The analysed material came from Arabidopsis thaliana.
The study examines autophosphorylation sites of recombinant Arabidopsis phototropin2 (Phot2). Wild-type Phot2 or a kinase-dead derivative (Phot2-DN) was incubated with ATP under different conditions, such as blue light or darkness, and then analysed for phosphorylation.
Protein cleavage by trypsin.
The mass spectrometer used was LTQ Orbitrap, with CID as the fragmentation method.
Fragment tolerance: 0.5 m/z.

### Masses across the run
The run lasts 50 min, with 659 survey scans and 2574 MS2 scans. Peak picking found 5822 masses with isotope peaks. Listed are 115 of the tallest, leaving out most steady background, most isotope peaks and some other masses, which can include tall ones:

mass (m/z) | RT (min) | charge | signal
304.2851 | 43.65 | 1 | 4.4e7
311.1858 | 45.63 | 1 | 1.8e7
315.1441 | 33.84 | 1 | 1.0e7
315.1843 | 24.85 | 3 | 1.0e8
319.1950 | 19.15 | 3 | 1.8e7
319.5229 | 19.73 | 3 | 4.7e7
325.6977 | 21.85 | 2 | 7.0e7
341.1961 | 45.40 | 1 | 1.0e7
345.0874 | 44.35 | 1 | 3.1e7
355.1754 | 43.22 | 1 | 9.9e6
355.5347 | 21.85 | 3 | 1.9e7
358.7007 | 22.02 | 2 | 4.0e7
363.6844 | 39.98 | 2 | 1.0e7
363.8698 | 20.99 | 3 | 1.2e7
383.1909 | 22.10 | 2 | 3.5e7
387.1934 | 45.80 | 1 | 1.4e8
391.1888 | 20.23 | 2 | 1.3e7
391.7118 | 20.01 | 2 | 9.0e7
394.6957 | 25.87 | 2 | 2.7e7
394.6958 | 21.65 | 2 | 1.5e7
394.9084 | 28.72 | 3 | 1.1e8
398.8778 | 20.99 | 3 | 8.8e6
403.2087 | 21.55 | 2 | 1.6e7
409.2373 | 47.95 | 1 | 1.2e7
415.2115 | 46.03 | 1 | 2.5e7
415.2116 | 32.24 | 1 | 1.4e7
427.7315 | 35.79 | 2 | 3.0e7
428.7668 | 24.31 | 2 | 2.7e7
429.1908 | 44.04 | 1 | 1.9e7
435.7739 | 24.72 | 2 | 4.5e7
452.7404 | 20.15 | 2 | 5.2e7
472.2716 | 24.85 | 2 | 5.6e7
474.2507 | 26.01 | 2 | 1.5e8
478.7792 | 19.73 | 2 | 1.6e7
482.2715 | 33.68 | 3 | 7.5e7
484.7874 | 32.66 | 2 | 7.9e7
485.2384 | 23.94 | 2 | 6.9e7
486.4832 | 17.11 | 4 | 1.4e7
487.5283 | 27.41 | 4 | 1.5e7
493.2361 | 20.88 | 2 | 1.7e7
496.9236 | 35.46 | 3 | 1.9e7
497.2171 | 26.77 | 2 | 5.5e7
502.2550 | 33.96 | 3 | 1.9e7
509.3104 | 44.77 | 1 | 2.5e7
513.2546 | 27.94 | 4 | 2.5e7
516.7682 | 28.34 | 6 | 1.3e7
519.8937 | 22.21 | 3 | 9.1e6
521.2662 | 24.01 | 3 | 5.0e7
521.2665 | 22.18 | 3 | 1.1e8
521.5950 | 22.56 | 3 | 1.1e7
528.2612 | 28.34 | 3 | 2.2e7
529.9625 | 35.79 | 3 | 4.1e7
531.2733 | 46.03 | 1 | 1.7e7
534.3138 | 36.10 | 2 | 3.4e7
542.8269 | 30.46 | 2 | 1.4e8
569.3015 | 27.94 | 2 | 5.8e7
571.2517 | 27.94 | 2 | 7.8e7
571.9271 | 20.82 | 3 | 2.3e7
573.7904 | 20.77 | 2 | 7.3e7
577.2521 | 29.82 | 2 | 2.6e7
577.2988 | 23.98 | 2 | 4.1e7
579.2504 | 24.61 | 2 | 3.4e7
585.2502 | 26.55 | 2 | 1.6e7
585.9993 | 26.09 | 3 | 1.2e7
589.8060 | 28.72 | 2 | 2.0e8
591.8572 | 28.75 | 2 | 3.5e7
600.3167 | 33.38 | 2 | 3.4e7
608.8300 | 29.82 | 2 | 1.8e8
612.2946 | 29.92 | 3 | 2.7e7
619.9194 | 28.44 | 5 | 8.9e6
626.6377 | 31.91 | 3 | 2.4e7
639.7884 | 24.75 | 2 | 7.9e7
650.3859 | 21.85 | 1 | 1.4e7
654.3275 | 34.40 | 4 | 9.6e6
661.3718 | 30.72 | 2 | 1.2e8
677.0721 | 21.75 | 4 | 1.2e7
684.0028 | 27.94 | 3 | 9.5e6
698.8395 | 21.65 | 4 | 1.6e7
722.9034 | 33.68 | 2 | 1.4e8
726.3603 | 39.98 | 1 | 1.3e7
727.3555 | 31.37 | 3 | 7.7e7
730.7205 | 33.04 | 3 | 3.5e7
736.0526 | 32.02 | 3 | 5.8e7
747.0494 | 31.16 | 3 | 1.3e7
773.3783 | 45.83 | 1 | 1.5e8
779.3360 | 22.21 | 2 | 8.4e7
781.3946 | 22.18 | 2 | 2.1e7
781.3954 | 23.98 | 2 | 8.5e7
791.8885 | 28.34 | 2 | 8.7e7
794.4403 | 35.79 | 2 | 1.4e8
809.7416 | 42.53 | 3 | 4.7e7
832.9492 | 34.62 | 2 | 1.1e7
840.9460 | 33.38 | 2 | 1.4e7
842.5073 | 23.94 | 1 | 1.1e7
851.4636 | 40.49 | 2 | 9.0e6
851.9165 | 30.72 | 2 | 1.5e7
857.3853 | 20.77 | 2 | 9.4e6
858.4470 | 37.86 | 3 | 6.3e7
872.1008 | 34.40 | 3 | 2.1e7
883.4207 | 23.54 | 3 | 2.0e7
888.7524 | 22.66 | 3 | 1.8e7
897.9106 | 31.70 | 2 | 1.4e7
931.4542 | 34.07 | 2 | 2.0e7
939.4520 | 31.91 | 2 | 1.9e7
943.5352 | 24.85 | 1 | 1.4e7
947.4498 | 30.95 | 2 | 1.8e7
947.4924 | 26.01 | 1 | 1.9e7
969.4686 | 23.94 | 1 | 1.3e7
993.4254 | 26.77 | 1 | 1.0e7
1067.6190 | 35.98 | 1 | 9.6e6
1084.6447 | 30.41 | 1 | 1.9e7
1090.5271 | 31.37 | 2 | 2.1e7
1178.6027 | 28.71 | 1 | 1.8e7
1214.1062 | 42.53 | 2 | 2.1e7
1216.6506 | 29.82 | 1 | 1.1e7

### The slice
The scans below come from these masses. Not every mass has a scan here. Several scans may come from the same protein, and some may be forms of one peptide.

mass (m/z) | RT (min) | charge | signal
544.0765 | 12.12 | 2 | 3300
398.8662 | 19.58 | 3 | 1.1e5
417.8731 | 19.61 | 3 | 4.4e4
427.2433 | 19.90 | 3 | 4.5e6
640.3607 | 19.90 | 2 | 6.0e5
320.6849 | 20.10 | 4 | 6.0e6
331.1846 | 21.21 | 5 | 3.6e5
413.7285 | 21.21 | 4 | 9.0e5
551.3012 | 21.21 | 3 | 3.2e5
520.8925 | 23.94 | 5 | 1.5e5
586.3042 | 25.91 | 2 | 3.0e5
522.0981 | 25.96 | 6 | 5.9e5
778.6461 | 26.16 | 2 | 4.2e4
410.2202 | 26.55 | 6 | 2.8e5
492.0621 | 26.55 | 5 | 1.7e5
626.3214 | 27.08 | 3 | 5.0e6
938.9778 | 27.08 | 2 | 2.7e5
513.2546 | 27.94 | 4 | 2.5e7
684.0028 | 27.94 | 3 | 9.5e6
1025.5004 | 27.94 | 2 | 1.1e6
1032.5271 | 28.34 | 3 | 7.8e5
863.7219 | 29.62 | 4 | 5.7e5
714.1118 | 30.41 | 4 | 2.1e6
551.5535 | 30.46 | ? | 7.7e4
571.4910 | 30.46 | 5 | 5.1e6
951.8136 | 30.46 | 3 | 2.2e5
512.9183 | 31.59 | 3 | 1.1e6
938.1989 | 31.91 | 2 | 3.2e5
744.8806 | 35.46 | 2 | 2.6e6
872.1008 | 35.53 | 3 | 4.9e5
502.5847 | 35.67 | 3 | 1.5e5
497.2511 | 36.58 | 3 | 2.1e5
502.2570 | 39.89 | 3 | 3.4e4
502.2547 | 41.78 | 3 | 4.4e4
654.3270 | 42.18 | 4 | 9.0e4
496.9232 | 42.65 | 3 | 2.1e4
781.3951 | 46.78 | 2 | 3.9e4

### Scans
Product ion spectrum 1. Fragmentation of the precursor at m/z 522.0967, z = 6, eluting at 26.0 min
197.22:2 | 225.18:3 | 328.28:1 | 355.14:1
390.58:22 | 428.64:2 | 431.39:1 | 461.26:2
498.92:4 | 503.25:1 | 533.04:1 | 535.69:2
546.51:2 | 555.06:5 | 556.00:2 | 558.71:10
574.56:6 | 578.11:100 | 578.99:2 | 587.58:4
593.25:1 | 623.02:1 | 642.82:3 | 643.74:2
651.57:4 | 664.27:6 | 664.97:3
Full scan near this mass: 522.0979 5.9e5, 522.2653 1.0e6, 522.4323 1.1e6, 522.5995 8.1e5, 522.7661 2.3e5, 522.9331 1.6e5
Potential peptides: unidentified

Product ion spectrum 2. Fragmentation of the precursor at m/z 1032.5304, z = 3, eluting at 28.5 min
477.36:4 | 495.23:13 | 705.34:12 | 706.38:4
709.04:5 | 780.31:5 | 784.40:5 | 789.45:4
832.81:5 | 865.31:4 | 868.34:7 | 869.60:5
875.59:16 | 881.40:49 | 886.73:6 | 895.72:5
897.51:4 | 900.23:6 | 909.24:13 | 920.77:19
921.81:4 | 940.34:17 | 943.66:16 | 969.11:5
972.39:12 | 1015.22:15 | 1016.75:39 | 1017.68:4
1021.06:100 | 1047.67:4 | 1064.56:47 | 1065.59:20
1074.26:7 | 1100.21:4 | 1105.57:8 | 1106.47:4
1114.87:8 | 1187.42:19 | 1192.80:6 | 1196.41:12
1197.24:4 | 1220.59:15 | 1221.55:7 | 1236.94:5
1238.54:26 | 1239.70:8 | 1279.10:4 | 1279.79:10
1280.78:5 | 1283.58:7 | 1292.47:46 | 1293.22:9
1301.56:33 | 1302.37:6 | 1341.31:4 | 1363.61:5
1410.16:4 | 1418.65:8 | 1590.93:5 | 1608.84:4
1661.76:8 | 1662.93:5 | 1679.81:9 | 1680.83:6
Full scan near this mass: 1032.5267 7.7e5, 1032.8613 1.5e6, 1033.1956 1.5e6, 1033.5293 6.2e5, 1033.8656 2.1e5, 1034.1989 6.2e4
Potential peptides:
  ELPDANTRPEDLWAAHSKPVYPLPHNK - 90%
Source protein: Phototropin-2 (PHOT2, P93025)
What each peak is:
y4: 495.23
y6: 705.34
y6+i: 706.38
y12^2: 709.04
y23^3: 881.40
b8: 897.51
b16^2: 909.24
b17-H2O^2: 943.66
b18^2: 1016.75
y9: 1064.56
y9+i: 1065.59
y19^2: 1100.21
b20^2: 1114.87
b21-H2O^2 or b21-NH3^2: 1187.42
y10: 1192.80
b21^2: 1196.41
b11-H2O or y21-NH3^2: 1220.59
b11: 1238.54
b11+i: 1239.70
y11: 1279.79
y11+i: 1280.78
b23^2: 1301.56
b14: 1608.84
b15-H2O: 1661.76
b15-H2O+i: 1662.93
b15: 1679.81
b15+i: 1680.83

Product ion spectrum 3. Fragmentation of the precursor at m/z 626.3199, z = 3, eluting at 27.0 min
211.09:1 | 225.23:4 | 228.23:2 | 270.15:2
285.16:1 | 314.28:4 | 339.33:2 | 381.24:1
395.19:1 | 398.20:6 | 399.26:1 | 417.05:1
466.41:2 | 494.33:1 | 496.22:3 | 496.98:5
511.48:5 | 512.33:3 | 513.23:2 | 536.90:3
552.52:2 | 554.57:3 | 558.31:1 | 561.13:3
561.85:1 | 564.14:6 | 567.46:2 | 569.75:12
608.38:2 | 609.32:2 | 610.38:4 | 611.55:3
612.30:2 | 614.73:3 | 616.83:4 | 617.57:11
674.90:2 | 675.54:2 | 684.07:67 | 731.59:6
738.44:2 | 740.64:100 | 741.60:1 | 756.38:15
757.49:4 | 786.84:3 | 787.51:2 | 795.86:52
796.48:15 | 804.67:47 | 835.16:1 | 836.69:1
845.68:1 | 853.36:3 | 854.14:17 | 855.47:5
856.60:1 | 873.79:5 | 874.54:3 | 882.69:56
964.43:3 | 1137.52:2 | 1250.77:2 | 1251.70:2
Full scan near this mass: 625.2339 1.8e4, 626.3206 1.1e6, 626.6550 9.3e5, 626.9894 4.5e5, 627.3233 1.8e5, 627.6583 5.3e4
Potential peptides:
  IGVQLDGSDHVEPLQNR - 99%
Source protein: Phototropin-2 (PHOT2, P93025)
What each peak is:
b4: 398.20
y8^2: 496.98
b5: 511.48
y9^2: 554.57
b11^2: 561.13
y15^3: 569.75
b6-H2O: 608.38
y5-NH3: 610.38
b12-H2O^2: 616.83
y11-H2O^2 or b12-NH3^2: 617.57
y12^2: 684.07
y13^2: 740.64
y6: 756.38
y6+i: 757.49
y14-H2O^2 or y14-NH3^2: 795.86
y14^2: 804.67
y15^2: 854.14
y7: 855.47
y7+i: 856.60
y16^2: 882.69

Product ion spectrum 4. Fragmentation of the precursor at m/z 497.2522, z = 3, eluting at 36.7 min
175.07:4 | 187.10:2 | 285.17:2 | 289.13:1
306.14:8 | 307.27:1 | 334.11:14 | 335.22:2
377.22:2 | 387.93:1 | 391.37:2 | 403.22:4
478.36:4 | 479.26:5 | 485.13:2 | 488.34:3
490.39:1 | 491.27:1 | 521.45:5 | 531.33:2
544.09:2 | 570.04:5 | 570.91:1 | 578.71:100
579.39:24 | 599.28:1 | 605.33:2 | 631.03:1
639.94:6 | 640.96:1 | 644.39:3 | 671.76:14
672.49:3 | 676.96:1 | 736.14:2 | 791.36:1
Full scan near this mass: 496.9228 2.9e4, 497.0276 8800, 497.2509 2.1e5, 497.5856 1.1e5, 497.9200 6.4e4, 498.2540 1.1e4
Potential peptides:
  FWN[Deamidated]IFHLQPMR - 50%
  FWN[Deamidated]LFHLQPMR - 50%
I/L variants: identical fragment masses.
Source protein: Phototropin-2 (PHOT2, P93025) (or a close relative)
What each peak is, assuming the first:
y1: 175.07
y2: 306.14
b2: 334.11
y3: 403.22
y8^2: 521.45
y4: 531.33
y9^2: 578.71
y5: 644.39
y10^2: 671.76

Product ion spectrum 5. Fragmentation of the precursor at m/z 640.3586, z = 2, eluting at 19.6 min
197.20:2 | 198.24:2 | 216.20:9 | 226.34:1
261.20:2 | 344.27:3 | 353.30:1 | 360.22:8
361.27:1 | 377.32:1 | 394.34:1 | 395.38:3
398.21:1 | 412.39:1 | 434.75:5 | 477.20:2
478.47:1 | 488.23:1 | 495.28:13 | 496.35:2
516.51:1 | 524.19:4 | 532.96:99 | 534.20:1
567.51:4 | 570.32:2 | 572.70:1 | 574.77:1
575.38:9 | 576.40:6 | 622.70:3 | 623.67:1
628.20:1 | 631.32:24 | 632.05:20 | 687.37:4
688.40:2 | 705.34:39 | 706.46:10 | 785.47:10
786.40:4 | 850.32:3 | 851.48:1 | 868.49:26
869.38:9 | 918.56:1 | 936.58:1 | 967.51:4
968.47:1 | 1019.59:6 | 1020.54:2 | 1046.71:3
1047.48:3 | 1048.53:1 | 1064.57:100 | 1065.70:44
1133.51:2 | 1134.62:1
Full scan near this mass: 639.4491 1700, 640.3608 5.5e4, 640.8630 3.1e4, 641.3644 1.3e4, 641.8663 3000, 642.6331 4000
Relative to scan 2, this peptide measures about 1815.87 Da lighter. Shared peaks include scan 2's y4, y6 and y9.
Potential peptides:
  SKPVYPLPHNK - 99%
Source protein: Phototropin-2 (PHOT2, P93025)
What each peak is:
b2: 216.20
y2: 261.20
b4-NH3: 395.38
y3: 398.21
y7^2: 434.75
y4-H2O: 477.20
y4: 495.28
y4+i: 496.35
y9^2: 532.96
b10^2: 567.51
b5: 575.38
precursor-H2O^2: 631.32
y6-H2O: 687.37
y6: 705.34
y6+i: 706.46
b7: 785.47
b7+i: 786.40
y7: 868.49
y7+i: 869.38
y8: 967.51
y8+i: 968.47
b9: 1019.59
b9+i: 1020.54
y9: 1064.57
y9+i: 1065.70
b10: 1133.51
b10+i: 1134.62

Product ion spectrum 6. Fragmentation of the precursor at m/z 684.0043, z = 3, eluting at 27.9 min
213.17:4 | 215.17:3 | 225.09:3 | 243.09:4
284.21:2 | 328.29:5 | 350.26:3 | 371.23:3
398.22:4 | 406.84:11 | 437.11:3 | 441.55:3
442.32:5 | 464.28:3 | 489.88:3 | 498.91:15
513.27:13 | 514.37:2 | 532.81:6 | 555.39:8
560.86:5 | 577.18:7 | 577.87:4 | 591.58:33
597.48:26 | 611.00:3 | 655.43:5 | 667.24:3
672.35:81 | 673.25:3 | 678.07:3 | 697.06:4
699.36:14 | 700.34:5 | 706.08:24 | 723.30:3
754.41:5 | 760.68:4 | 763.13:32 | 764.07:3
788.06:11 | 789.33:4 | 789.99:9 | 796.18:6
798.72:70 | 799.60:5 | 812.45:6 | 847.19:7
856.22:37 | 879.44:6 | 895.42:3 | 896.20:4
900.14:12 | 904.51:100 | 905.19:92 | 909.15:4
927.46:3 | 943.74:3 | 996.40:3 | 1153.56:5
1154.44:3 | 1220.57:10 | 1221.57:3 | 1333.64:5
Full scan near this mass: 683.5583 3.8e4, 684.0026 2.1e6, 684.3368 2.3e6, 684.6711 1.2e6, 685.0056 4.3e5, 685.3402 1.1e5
Potential peptides:
  ELPDANTRPEDLWAAHSK - 99%
Source protein: Phototropin-2 (PHOT2, P93025)
What each peak is:
a2: 215.17
b2-H2O: 225.09
b2: 243.09
y6^2: 350.26
y3: 371.23
y7^2: 406.84
y4: 442.32
y8^2: 464.28
y5: 513.27
y5+i: 514.37
y16-H2O^3: 597.48
y11^2: 655.43
y6: 699.36
y6+i: 700.34
y12^2: 706.08
b7-H2O: 723.30
y13^2: 763.13
y14^2: 798.72
y7: 812.45
y15^2: 856.22
b8-H2O: 879.44
b16-H2O^2: 900.14
y16^2: 904.51
b16^2: 909.15
y8: 927.46
y10: 1153.56
y10+i: 1154.44
b11-H2O: 1220.57
b12-H2O: 1333.64

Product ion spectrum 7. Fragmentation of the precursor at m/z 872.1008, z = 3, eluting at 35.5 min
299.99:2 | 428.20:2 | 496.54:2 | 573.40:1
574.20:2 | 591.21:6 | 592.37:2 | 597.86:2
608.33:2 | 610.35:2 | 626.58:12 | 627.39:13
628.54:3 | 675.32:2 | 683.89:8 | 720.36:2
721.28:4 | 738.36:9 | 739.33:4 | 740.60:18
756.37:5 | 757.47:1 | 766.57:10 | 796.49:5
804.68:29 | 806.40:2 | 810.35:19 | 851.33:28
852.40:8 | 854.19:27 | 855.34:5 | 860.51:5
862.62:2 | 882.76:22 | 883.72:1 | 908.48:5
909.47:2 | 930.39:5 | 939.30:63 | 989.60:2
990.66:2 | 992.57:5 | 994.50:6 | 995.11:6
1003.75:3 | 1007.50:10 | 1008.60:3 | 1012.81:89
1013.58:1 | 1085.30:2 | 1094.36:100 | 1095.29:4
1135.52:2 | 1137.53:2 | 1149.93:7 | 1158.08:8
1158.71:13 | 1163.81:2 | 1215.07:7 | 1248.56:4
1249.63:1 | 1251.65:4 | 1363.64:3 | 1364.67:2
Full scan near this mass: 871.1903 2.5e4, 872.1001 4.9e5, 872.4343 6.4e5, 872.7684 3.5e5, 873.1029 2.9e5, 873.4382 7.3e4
Compared with scan 3, this peptide measures about 737.34 Da heavier. Recurring here: scan 3's y6, y12^2, y13^2, y15^2 and y16^2. Moved by the same mass: that scan's b4 to 1135.52 (b10 here), b5 to 1248.56 (b11 here).
Potential peptides:
  GELQYFIGVQLDGSDHVEPLQNR - 99%
Source protein: Phototropin-2 (PHOT2, P93025)
What each peak is:
b3: 299.99
b4: 428.20
b5-NH3: 574.20
b5: 591.21
b5+i: 592.37
y5-NH3: 610.35
y11^2 or y17^3: 626.58
y5: 627.39
y5+i: 628.54
y12^2: 683.89
b6-NH3: 721.28
b6: 738.36
y13^2: 740.60
y6: 756.37
y6+i: 757.47
y20-H2O^3: 766.57
y21^3: 810.35
b7: 851.33
b7+i: 852.40
y15^2: 854.19
y16^2: 882.76
b8: 908.48
b8+i: 909.47
y17^2: 939.30
y8: 992.57
b18^2: 994.50
b9: 1007.50
b9+i: 1008.60
y18^2: 1012.81
y19^2: 1094.36
b10: 1135.52
y20^2: 1158.08
y21^2: 1215.07
b11: 1248.56
b11+i: 1249.63
y11: 1251.65
b12: 1363.64
b12+i: 1364.67

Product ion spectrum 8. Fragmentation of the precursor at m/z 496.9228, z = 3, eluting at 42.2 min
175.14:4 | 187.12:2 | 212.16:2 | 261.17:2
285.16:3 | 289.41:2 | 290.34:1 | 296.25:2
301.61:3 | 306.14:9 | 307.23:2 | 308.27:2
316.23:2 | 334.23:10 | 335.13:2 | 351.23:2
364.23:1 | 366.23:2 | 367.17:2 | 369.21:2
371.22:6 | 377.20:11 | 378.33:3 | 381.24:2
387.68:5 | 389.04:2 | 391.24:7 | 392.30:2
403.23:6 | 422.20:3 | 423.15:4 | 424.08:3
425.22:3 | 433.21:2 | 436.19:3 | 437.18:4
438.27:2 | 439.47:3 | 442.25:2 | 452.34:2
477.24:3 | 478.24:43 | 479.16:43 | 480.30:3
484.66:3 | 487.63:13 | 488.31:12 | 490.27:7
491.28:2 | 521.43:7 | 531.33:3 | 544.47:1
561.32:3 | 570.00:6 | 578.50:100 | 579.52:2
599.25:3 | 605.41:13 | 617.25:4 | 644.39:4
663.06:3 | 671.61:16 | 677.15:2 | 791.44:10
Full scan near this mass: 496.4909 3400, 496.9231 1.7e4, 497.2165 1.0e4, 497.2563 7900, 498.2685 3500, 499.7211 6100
Potential peptides:
  FWNIFHLQPMR - 50%
  FWNLFHLQPMR - 50%
I/L variants: identical fragment masses.
Source protein: Phototropin-2 (PHOT2, P93025) (or a close relative)
What each peak is, assuming the first:
y1: 175.14
y2: 306.14
b2: 334.23
y6^2: 391.24
y3: 403.23
y8^2: 521.43
y4: 531.33
b4: 561.32
y9^2: 578.50
y5: 644.39
y10^2: 671.61

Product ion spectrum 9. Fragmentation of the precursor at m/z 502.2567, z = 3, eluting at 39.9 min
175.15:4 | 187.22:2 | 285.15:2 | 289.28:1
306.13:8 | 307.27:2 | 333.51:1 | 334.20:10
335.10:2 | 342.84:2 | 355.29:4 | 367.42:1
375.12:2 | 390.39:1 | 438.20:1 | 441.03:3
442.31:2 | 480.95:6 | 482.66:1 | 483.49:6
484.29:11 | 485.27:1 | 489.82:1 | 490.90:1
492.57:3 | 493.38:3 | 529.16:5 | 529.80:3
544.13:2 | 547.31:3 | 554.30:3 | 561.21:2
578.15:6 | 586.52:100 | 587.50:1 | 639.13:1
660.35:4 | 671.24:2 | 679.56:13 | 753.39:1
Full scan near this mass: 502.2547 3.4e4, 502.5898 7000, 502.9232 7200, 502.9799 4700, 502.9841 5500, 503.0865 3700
Potential peptides:
  FWNIFHLQP[Oxidation]MR - 25%
  FWNLFHLQP[Oxidation]MR - 25%
  FWNIFHLQPM[Oxidation]R - 25%
Source protein: Phototropin-2 (PHOT2, P93025) (or a close relative), if the peptide is right
What each peak is, assuming the first:
y1: 175.15
y2: 306.13
b2: 334.20
y4: 547.31
b4: 561.21
y9^2: 586.52
y5: 660.35
y10^2: 679.56

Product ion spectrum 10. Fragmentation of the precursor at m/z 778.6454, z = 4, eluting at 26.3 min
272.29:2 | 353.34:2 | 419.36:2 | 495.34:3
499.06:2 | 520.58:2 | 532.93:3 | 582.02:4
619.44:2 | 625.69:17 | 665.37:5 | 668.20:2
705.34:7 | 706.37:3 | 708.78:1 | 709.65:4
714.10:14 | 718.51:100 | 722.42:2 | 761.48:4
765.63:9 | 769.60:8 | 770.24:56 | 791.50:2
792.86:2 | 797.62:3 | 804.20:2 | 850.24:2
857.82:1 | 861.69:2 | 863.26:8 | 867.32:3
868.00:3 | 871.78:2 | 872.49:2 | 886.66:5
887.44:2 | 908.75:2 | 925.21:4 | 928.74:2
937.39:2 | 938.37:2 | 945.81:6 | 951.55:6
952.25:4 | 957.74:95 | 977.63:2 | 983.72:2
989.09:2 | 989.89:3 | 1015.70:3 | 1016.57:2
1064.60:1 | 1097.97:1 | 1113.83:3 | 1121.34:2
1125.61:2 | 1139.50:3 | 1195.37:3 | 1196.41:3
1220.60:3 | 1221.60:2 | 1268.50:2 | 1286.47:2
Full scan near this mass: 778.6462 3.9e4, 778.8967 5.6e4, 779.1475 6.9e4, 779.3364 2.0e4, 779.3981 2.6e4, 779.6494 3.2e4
Potential peptides:
  ELPDANTRPEDLW[Oxidation]AAHSKPVYPLPHNK - 30%
  ELPDANTRPEDLWAAH[Oxidation]SKPVYPLPHNK - 15%
  ELPDANTRPEDLWAAHSKP[Oxidation]VYPLPHNK - 10%
  ELP[Oxidation]DANTRPEDLWAAHSKPVYPLPHNK - 5%
The fragments leave the site open.
Source protein: Phototropin-2 (PHOT2, P93025), if the peptide is right
What each peak is, assuming the first:
y4: 495.34
y9^2: 532.93
y16^3: 625.69
y6: 705.34
y6+i: 706.37
y22^3: 863.26
b11-H2O: 1220.60

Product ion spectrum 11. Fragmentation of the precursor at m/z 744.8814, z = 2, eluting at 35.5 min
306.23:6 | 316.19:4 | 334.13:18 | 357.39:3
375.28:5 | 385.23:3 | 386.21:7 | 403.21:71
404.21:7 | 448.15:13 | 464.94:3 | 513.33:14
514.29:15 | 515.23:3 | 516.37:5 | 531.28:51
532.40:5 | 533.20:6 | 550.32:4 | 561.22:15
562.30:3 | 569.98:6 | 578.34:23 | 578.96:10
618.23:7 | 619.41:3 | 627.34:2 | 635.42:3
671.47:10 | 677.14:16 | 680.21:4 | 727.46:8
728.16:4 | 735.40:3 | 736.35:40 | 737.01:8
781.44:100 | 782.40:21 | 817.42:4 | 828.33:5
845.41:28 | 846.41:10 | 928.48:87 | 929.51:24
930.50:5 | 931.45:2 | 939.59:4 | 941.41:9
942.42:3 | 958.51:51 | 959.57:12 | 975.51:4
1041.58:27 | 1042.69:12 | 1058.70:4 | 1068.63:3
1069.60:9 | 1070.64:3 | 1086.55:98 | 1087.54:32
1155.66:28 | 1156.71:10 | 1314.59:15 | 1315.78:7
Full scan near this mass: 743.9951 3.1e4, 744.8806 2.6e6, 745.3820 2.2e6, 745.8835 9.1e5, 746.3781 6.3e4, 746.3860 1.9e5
Potential peptides:
  FWNLFHLQPMR - 95%
Source protein: Phototropin-2 (PHOT2, P93025) (or a close relative)
What each peak is:
b2-H2O: 316.19
b2: 334.13
y3-H2O: 385.23
y3-NH3: 386.21
y3: 403.21
y3+i: 404.21
b3: 448.15
y7^2: 464.94
y4-H2O: 513.33
y4-NH3: 514.29
y4-NH3+i: 515.23
y4: 531.28
y4+i: 532.40
a4: 533.20
b4: 561.22
b4+i: 562.30
y9^2: 578.34
y5-NH3: 627.34
y10^2: 671.47
precursor-H2O^2: 736.35
y6: 781.44
y6+i: 782.40
a6: 817.42
b6-NH3: 828.33
b6: 845.41
b6+i: 846.41
y7: 928.48
y7+i: 929.51
b7-NH3: 941.41
b7-NH3+i: 942.42
b7: 958.51
b7+i: 959.57
y8: 1041.58
y8+i: 1042.69
b8-H2O: 1068.63
b8-NH3: 1069.60
b8-NH3+i: 1070.64
b8: 1086.55
b8+i: 1087.54
y9: 1155.66
y9+i: 1156.71
b10: 1314.59
b10+i: 1315.78

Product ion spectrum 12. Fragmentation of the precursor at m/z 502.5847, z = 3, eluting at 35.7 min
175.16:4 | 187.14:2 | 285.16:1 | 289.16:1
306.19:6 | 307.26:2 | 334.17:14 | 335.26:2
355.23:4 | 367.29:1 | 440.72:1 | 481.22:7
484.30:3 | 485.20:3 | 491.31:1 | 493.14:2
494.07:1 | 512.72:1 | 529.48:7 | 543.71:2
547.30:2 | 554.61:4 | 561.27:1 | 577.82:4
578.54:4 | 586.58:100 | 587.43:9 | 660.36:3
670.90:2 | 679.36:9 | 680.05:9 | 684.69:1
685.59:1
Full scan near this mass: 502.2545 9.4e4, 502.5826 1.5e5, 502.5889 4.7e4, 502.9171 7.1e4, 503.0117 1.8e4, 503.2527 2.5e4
Potential peptides:
  FWNIFHLQPM[Oxidation]R with an M+1 precursor - 40%
  FWN[Deamidated]IFHLQPM[Oxidation]R - 15%
  FWN[Deamidated]LFHLQPM[Oxidation]R - 15%
  FWN[Deamidated]IFHLQP[Oxidation]MR - 15%
Source protein: Phototropin-2 (PHOT2, P93025) (or a close relative)
What each peak is, assuming the first:
y1: 175.16
a2: 306.19
b2: 334.17
y8^2: 529.48
y4: 547.30
y9^2: 586.58
y5: 660.36
y10^2: 679.36

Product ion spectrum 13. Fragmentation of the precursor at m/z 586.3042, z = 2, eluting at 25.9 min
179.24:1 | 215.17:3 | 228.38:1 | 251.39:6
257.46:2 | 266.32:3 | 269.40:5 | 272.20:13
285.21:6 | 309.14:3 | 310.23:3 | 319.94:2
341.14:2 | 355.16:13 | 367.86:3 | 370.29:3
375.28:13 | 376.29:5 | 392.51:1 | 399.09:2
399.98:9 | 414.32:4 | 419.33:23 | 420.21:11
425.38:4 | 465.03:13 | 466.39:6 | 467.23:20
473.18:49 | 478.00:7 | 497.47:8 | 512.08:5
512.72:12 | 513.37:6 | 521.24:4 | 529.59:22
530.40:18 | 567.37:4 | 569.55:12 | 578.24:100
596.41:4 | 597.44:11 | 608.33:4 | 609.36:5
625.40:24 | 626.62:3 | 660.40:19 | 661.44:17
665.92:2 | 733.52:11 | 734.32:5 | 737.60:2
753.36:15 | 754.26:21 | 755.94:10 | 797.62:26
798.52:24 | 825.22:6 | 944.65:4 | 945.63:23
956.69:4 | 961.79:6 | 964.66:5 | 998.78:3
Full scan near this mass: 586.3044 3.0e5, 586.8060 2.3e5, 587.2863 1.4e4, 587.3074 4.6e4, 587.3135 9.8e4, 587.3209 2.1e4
Potential peptides:
  NIFHLQPM[Oxidation]R - 45%
  NLFHLQPM[Oxidation]R - 45%
  NIFHLQP[Oxidation]MR - 5%
Source protein: Phototropin-2 (PHOT2, P93025) (or a close relative)
What each peak is, assuming the first:
b3: 375.28
b3+i: 376.29
y3: 419.33
y7^2: 473.18
y8^2: 529.59
precursor-NH3^2: 578.24
a5: 597.44
b5-NH3: 608.33
b5: 625.40
y5: 660.40
b6: 753.36
y6: 797.62
y7: 944.65

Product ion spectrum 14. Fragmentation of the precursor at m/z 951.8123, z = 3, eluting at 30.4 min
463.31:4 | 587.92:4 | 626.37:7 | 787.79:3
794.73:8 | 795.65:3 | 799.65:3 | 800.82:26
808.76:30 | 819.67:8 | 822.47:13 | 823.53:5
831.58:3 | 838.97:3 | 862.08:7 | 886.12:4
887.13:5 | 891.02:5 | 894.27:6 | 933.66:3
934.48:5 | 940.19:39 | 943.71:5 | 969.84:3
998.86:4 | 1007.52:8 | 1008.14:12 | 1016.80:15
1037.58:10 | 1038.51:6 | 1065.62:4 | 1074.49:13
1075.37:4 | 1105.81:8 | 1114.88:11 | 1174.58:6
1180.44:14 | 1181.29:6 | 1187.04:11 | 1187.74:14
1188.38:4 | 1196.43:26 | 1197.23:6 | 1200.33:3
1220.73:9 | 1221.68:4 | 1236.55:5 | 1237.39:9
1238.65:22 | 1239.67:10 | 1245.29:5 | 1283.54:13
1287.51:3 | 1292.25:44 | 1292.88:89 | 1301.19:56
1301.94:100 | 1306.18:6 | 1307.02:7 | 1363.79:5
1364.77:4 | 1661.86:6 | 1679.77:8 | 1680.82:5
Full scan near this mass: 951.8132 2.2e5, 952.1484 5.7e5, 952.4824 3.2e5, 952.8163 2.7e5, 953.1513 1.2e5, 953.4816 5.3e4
Against scan 2, this peptide measures about 242.15 Da lighter. Recurring here: that scan's b11, b15, b18^2, b20^2, b21^2 and b23^2. Shifted by that mass, divided by the ion's charge: that scan's y6 to 463.31 (y4 here), y9 to 822.47 (y7 here), y11 to 1037.58 (y9 here), y12^2 to 587.92 (y10^2 here), y23^3 to 800.82 (y21^3 here).
Potential peptides:
  ELPDANTRPEDLWAAHSKPVYPLPH - 90%
Source protein: Phototropin-2 (PHOT2, P93025)
What each peak is:
y4: 463.31
y10^2: 587.92
y5: 626.37
y21^3: 800.82
y14^2: 808.76
y7: 822.47
y7+i: 823.53
b15-H2O^2: 831.58
b18-H2O^2: 1007.52
b18^2: 1016.80
y9: 1037.58
y9+i: 1038.51
b20-H2O^2: 1105.81
b20^2: 1114.88
y10: 1174.58
b21-H2O^2: 1187.04
b21^2: 1196.43
y21^2: 1200.33
b11-H2O: 1220.73
b11-H2O+i: 1221.68
b11: 1238.65
b11+i: 1239.67
b23-H2O^2: 1292.25
b23^2: 1301.19
y23^2: 1306.18
b15-H2O: 1661.86
b15: 1679.77
b15+i: 1680.82

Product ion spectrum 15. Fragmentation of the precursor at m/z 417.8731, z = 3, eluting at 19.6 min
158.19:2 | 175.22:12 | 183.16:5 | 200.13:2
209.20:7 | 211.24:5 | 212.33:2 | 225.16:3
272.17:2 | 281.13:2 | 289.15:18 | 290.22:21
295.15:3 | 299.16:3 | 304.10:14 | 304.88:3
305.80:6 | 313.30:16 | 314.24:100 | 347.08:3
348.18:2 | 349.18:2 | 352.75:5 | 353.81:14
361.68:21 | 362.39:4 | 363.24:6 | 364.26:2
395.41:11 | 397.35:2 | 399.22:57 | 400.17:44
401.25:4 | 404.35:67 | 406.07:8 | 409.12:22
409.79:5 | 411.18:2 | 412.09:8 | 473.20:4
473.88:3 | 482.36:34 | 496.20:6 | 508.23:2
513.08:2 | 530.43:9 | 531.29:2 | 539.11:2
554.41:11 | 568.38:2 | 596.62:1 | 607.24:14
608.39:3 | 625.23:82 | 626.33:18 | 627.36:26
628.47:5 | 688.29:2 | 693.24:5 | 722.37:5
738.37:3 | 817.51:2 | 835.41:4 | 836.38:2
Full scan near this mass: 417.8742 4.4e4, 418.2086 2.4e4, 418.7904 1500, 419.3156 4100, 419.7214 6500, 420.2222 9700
Potential peptides:
  GSDHVEPLQNR - 99%
Source protein: Phototropin-2 (PHOT2, P93025)
What each peak is:
y1: 175.22
y2-NH3: 272.17
y2: 289.15
b6-H2O^2: 304.10
b6^2: 313.30
y5^2: 314.24
b7^2: 361.68
y3-H2O or y10^3: 399.22
b8-H2O^2: 409.12
b9^2: 482.36
b5: 496.20
y4 or b10-H2O^2: 530.43
y9^2: 554.41
b6-H2O: 607.24
b6-H2O+i: 608.39
b6: 625.23
b6+i: 626.33
y5: 627.36
y5+i: 628.47
b7: 722.37
y6-H2O: 738.37
b8: 835.41
b8+i: 836.38

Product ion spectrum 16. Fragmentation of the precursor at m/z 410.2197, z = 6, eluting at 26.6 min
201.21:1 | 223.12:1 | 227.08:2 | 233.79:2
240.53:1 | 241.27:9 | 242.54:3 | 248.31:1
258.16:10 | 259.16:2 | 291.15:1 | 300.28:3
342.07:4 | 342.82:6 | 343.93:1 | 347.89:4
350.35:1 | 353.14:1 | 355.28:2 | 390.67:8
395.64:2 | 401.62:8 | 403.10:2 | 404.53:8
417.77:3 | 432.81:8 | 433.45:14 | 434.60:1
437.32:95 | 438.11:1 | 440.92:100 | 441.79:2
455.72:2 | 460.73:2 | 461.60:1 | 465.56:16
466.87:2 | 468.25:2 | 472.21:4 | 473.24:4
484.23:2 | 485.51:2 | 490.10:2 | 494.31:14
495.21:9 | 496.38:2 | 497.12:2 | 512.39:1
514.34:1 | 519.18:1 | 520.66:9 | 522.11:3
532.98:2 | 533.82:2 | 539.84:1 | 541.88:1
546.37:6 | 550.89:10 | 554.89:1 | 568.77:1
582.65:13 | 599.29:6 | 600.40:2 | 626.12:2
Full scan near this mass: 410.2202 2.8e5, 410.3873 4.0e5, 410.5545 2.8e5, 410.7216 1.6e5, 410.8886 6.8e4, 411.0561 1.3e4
Potential peptides:
  TRPEDLWAAHSKPVYPLPHNK - 99%
Source protein: Phototropin-2 (PHOT2, P93025)
What each peak is:
b2-NH3: 241.27
b2: 258.16
b3: 355.28
b7-H2O^2: 440.92
b9^2 or y14^3: 520.66
y15^3: 582.65
b5: 599.29
b5+i: 600.40

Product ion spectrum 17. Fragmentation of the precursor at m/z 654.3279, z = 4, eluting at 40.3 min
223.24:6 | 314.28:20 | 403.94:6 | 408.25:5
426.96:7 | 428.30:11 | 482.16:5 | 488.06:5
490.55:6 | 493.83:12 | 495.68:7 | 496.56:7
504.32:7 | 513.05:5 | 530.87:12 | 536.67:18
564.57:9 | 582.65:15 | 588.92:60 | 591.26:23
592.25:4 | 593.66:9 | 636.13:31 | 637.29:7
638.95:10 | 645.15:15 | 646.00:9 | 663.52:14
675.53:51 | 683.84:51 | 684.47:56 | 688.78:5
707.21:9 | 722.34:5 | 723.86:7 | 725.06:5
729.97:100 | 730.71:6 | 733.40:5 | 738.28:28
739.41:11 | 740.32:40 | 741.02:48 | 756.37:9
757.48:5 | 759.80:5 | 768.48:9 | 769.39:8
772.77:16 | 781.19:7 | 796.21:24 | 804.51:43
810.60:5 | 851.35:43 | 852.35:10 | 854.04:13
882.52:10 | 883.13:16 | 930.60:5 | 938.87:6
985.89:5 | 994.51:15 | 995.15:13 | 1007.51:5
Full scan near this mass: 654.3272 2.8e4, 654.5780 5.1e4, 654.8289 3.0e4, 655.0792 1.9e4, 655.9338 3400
Same neutral mass as scan 7, in a different charge state, but 5 min later. The peaks in common include that scan's b9, b18^2, y6, y12^2, y13^2, y15^2, y16^2 and y17^2.
Potential peptides:
  GELQYFIGVQLDGSDHVEPLQNR - 99%
Source protein: Phototropin-2 (PHOT2, P93025)
What each peak is:
y5^2: 314.28
b4 or y7^2: 428.30
y14^3: 536.67
y16^3: 588.92
b5: 591.26
b5+i: 592.25
y18^3: 675.53
y12^2: 683.84
y19^3: 729.97
b6: 738.28
b6+i: 739.41
y13^2: 740.32
y6: 756.37
y6+i: 757.48
y14^2: 804.51
b7: 851.35
b7+i: 852.35
y15^2: 854.04
y16^2: 882.52
y17^2: 938.87
b18^2: 994.51
b9: 1007.51

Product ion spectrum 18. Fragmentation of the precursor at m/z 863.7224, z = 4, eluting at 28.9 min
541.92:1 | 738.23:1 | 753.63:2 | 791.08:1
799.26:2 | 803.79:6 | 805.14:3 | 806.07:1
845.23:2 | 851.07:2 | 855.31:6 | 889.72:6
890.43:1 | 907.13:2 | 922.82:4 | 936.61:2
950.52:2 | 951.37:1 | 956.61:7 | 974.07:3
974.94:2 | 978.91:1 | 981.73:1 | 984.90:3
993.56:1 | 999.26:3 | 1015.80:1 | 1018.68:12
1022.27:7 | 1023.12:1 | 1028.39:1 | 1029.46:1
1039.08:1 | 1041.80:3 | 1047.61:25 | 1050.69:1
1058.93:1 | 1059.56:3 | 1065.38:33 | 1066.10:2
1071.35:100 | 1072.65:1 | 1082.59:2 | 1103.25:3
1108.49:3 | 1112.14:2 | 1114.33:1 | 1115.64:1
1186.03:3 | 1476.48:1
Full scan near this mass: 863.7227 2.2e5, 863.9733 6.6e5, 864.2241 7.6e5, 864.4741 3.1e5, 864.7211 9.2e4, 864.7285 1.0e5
Potential peptides:
  IQASGETVGLHHFKPIKPLGSGDTGSVHLVELK - 90%
Source protein: Phototropin-2 (PHOT2, P93025)
What each peak is:
b14^2: 753.63
y16^2: 805.14
y25^3: 889.72
b10: 956.61
y19^2: 974.07
y28^3: 999.26
b19-H2O^2 or y29^3: 1018.68
y31^3: 1071.35
y10: 1082.59
b23^2: 1186.03

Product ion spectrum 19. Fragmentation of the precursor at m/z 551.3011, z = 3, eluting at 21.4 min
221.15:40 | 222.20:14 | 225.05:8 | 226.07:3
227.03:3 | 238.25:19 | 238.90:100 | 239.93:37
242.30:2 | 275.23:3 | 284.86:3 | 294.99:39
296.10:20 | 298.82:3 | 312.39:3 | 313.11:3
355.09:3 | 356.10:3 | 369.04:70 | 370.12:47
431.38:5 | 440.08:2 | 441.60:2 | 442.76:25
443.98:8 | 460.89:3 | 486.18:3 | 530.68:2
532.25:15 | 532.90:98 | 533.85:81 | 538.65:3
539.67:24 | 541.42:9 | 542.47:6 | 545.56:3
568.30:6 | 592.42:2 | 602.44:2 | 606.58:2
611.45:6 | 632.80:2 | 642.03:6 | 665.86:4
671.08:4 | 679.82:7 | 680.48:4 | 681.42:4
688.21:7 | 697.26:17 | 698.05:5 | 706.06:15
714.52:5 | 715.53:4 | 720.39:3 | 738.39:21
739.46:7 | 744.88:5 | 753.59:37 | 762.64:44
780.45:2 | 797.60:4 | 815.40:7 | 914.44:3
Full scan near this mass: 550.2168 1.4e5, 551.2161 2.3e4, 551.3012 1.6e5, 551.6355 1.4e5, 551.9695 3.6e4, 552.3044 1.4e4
Potential peptides:
  KIQASGETVGLHHFK - 99%
Source protein: Phototropin-2 (PHOT2, P93025)
What each peak is:
b4^2: 221.15
b2-NH3: 225.05
b2: 242.30
y3: 431.38
b12^2: 611.45
y12^2: 642.03
b13^2: 679.82
y13^2: 706.06
b7: 714.52
y6: 738.39
y6+i: 739.46
b14^2: 753.59
y14^2: 762.64
b8: 815.40
b9: 914.44

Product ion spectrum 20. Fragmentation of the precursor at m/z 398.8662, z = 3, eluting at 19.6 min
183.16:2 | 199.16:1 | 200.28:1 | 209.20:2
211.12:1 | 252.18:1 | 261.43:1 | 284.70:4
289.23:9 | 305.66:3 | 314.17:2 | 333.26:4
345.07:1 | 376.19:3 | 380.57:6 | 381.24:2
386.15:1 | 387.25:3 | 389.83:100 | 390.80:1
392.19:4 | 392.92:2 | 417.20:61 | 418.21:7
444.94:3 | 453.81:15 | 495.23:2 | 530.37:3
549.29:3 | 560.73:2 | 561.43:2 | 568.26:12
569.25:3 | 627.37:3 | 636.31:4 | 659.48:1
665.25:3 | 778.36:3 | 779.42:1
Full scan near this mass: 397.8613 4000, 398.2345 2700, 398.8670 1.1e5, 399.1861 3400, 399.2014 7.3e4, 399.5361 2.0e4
Compared with scan 15, the neutral mass is about 57.02 Da lighter. Recurring here: scan 15's y2 and y5. Moved by the same mass, divided by the ion's charge: scan 15's b6 to 568.26 (b5 here), b6^2 to 284.70 (b5^2 here), b7 to 665.25 (b6 here), b7^2 to 333.26 (b6^2 here), b8 to 778.36 (b7 here).
Potential peptides:
  SDHVEPLQNR - 80%
Source protein: Phototropin-2 (PHOT2, P93025), if the peptide is right
What each peak is:
y3^2: 209.20
b5^2: 284.70
y2: 289.23
b6^2: 333.26
b7^2: 389.83
precursor-H2O^3: 392.92
y3: 417.20
y3+i: 418.21
b8^2: 453.81
y4: 530.37
b5: 568.26
b5+i: 569.25
y5: 627.37
b6: 665.25
b7: 778.36
b7+i: 779.42

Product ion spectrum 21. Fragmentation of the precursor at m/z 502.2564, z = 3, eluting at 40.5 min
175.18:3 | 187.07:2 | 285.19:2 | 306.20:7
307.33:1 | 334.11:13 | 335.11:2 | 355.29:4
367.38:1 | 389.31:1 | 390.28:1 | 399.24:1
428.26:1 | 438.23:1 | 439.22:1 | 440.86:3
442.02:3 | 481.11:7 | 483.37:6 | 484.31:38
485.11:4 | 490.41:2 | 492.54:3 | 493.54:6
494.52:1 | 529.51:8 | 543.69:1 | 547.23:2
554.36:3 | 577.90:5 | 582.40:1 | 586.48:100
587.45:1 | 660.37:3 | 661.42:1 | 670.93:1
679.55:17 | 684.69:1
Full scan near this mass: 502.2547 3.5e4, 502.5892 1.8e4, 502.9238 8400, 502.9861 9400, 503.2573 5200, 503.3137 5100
Potential peptides:
  FWNIFHLQPM[Oxidation]R - 35%
  FWNIFHLQP[Oxidation]MR - 20%
  FWNLFHLQP[Oxidation]MR - 20%
Source protein: Phototropin-2 (PHOT2, P93025) (or a close relative), if the peptide is right
What each peak is, assuming the first:
y1: 175.18
a2: 306.20
b2: 334.11
y8^2: 529.51
y4: 547.23
y9^2: 586.48
y5: 660.37
y5+i: 661.42
y10^2: 679.55

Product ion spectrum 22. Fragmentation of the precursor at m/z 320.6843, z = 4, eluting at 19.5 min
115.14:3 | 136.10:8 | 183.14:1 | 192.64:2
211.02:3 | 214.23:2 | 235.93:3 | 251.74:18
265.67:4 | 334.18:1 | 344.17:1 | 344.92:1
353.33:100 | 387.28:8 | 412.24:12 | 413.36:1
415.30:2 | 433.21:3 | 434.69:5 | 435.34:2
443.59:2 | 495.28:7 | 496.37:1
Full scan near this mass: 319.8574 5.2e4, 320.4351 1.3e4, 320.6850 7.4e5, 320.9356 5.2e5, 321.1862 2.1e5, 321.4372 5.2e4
Potential peptides:
  SKPVYPLPHNK - 70%
Source protein: Phototropin-2 (PHOT2, P93025), if the peptide is right
What each peak is:
Y immonium: 136.10
y6^3: 235.93
y6^2: 353.33
b4: 412.24
b4+i: 413.36
y7^2: 434.69
y4: 495.28
y4+i: 496.37

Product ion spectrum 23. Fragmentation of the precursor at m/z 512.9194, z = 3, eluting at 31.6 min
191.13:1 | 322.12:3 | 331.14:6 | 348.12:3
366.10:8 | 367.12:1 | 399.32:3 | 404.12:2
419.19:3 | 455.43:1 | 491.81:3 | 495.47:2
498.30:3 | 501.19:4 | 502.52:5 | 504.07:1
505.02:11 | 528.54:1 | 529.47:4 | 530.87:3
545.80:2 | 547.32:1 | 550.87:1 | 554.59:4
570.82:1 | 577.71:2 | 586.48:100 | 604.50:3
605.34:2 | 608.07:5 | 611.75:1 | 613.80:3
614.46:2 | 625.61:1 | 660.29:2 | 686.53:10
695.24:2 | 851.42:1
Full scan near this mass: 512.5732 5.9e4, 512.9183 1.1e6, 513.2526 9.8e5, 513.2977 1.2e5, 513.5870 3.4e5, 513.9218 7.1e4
Potential peptides:
  FW[Dioxidation]NIFHLQPM[Oxidation]R - 45%
  FW[Dioxidation]NLFHLQPM[Oxidation]R - 45%
I/L variants: identical fragment masses.
Source protein: Phototropin-2 (PHOT2, P93025) (or a close relative)
What each peak is, assuming the first:
y2: 322.12
b2-H2O: 348.12
b2: 366.10
b2+i: 367.12
y6^2: 399.32
y3: 419.19
y8^2: 529.47
y9^2: 586.48
y10-H2O^2: 686.53
y10^2: 695.24

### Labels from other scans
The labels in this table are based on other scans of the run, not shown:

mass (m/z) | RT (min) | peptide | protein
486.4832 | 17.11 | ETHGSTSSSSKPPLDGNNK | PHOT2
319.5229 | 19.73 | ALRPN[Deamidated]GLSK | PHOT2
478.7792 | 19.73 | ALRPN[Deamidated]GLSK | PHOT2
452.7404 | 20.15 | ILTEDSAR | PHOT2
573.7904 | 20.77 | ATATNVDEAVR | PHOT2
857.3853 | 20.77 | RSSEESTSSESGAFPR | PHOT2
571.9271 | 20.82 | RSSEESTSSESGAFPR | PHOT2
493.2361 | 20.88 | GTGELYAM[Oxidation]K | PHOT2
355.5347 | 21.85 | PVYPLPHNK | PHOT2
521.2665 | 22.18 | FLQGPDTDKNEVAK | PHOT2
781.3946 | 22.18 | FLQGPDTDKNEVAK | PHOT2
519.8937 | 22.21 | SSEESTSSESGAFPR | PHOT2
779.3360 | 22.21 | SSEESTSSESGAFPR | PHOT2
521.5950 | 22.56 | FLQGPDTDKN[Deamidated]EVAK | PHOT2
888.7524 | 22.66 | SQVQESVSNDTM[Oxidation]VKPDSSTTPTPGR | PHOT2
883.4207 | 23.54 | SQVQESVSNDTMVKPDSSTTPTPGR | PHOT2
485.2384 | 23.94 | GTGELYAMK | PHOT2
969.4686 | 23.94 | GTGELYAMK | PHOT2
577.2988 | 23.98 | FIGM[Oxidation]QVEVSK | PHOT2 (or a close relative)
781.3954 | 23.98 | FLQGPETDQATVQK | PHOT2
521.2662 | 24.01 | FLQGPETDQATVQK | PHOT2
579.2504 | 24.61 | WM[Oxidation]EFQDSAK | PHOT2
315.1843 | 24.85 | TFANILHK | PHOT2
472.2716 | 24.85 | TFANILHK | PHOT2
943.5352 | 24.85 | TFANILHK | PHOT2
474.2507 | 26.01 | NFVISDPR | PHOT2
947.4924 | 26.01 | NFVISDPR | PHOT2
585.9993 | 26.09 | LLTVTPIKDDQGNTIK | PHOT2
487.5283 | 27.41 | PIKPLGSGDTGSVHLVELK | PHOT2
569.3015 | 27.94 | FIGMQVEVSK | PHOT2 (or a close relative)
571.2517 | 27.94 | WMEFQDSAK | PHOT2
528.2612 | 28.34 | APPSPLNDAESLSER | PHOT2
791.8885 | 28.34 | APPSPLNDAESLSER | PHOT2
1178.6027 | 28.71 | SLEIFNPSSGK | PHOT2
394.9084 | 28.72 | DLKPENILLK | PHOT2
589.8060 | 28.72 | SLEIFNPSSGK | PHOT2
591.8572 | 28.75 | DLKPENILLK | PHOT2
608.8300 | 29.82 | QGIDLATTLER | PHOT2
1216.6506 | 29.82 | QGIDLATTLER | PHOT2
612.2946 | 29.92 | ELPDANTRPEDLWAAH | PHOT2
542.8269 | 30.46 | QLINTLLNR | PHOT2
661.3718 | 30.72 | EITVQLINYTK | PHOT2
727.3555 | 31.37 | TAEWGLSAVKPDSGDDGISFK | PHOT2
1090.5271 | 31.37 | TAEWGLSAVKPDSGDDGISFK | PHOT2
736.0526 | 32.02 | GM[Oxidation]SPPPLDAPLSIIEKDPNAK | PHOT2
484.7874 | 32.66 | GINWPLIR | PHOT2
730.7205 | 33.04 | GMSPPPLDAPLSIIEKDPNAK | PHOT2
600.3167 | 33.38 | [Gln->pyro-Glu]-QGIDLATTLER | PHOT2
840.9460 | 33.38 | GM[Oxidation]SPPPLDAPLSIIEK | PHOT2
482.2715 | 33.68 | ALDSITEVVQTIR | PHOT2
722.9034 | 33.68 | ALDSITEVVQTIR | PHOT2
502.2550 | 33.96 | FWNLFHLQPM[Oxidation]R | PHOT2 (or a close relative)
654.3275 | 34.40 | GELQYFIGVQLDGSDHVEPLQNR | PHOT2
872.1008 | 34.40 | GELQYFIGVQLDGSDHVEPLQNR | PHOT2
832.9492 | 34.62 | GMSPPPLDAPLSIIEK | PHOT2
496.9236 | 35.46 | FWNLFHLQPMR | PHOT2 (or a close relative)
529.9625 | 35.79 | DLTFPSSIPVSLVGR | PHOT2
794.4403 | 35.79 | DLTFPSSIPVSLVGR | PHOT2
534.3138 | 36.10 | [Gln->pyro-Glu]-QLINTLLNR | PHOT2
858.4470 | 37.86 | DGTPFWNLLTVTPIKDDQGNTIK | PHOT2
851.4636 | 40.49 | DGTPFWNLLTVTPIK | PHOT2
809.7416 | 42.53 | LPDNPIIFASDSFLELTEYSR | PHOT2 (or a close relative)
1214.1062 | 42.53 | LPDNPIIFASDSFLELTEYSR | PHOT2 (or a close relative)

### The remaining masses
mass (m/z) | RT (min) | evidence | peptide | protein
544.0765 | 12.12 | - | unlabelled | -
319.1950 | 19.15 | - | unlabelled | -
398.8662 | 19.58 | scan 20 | SDHVEPLQNR (uncertain) | PHOT2, if the peptide is right
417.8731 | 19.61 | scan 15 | GSDHVEPLQNR | PHOT2
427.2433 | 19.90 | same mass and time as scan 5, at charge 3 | SKPVYPLPHNK | PHOT2
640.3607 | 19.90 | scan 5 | SKPVYPLPHNK | PHOT2
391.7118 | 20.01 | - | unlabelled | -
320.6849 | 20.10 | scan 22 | SKPVYPLPHNK (uncertain) | PHOT2, if the peptide is right
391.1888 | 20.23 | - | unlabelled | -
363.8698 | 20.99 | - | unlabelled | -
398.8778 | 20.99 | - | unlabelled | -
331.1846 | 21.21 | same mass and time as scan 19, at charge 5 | KIQASGETVGLHHFK | PHOT2
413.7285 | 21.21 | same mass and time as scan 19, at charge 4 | KIQASGETVGLHHFK | PHOT2
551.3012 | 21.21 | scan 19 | KIQASGETVGLHHFK | PHOT2
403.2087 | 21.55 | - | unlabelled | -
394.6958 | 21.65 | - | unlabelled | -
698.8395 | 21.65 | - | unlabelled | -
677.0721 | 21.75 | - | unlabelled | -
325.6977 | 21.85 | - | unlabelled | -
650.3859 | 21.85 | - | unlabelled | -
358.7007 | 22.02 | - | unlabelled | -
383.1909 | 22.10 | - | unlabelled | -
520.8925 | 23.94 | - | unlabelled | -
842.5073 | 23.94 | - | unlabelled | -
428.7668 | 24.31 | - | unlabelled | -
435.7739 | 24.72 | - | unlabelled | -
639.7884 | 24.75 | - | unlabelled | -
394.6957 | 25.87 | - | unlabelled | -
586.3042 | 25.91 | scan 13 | NIFHLQPM[Oxidation]R (site uncertain) | PHOT2 (or a close relative)
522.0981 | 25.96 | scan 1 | unlabelled | -
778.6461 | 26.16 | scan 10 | ELPDANTRPEDLW[Oxidation]AAHSKPVYPLPHNK (only a guess) | PHOT2, if the peptide is right
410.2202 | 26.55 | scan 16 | TRPEDLWAAHSKPVYPLPHNK | PHOT2
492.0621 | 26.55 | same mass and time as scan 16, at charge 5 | TRPEDLWAAHSKPVYPLPHNK | PHOT2
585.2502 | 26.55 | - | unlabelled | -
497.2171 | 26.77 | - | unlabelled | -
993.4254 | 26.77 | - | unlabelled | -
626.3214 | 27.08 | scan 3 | IGVQLDGSDHVEPLQNR | PHOT2
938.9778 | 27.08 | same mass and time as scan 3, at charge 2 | IGVQLDGSDHVEPLQNR | PHOT2
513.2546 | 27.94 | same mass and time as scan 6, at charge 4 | ELPDANTRPEDLWAAHSK | PHOT2
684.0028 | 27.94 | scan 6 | ELPDANTRPEDLWAAHSK | PHOT2
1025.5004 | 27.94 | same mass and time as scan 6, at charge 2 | ELPDANTRPEDLWAAHSK | PHOT2
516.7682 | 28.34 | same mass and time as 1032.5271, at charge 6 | ELPDANTRPEDLWAAHSKPVYPLPHNK | PHOT2
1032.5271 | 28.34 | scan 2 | ELPDANTRPEDLWAAHSKPVYPLPHNK | PHOT2
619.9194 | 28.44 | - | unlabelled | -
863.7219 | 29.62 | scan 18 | IQASGETVGLHHFKPIKPLGSGDTGSVHLVELK | PHOT2
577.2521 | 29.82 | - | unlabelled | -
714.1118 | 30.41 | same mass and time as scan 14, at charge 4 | ELPDANTRPEDLWAAHSKPVYPLPH | PHOT2
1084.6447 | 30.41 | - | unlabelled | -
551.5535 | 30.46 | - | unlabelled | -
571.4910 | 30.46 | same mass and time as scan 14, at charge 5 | ELPDANTRPEDLWAAHSKPVYPLPH | PHOT2
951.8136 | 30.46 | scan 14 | ELPDANTRPEDLWAAHSKPVYPLPH | PHOT2
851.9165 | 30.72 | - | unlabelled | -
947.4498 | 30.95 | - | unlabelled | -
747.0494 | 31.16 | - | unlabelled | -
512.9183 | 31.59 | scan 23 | FW[Dioxidation]NIFHLQPM[Oxidation]R (I or L uncertain) | PHOT2 (or a close relative)
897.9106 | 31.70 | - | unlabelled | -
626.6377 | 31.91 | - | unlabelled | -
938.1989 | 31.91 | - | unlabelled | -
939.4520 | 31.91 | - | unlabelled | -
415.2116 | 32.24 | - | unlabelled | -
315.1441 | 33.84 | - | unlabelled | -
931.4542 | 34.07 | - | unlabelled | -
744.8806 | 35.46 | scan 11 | FWNLFHLQPMR | PHOT2 (or a close relative)
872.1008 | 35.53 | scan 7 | GELQYFIGVQLDGSDHVEPLQNR | PHOT2
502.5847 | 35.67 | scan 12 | FWNIFHLQPM[Oxidation]R with an M+1 precursor (modification uncertain) | PHOT2 (or a close relative)
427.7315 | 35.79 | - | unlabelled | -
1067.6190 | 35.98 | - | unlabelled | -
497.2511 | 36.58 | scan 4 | FWN[Deamidated]IFHLQPMR (I or L uncertain) | PHOT2 (or a close relative)
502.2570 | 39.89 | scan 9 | FWNIFHLQP[Oxidation]MR (only a guess) | PHOT2 (or a close relative), if the peptide is right
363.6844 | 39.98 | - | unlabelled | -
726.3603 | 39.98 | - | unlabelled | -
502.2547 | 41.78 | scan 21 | FWNIFHLQPM[Oxidation]R (only a guess) | PHOT2 (or a close relative), if the peptide is right
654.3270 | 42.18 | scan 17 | GELQYFIGVQLDGSDHVEPLQNR | PHOT2
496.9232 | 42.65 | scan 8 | FWNIFHLQPMR (I or L uncertain) | PHOT2 (or a close relative)
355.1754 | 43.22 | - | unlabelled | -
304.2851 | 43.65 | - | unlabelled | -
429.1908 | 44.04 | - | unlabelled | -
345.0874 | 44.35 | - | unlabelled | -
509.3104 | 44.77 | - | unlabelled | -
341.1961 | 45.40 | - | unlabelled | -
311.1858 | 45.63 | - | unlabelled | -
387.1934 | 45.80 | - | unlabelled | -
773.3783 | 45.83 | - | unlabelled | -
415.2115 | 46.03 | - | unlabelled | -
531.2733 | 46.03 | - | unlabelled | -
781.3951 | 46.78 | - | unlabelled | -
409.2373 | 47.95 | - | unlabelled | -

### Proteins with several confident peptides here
- Scans 2, 3, 4, 5, 6, 7, 8, 11, 12, 13, 14, 15, 16, 17, 18, 19 and 23: 13 peptides of Phototropin-2 (PHOT2, P93025). These scans cover residues 466-476, 480-502, 528-554 and 564-597 of its 915 residues. 3 of the peptides could also come from a close relative. Scans 9, 10, 20, 21 and 22 may belong here too.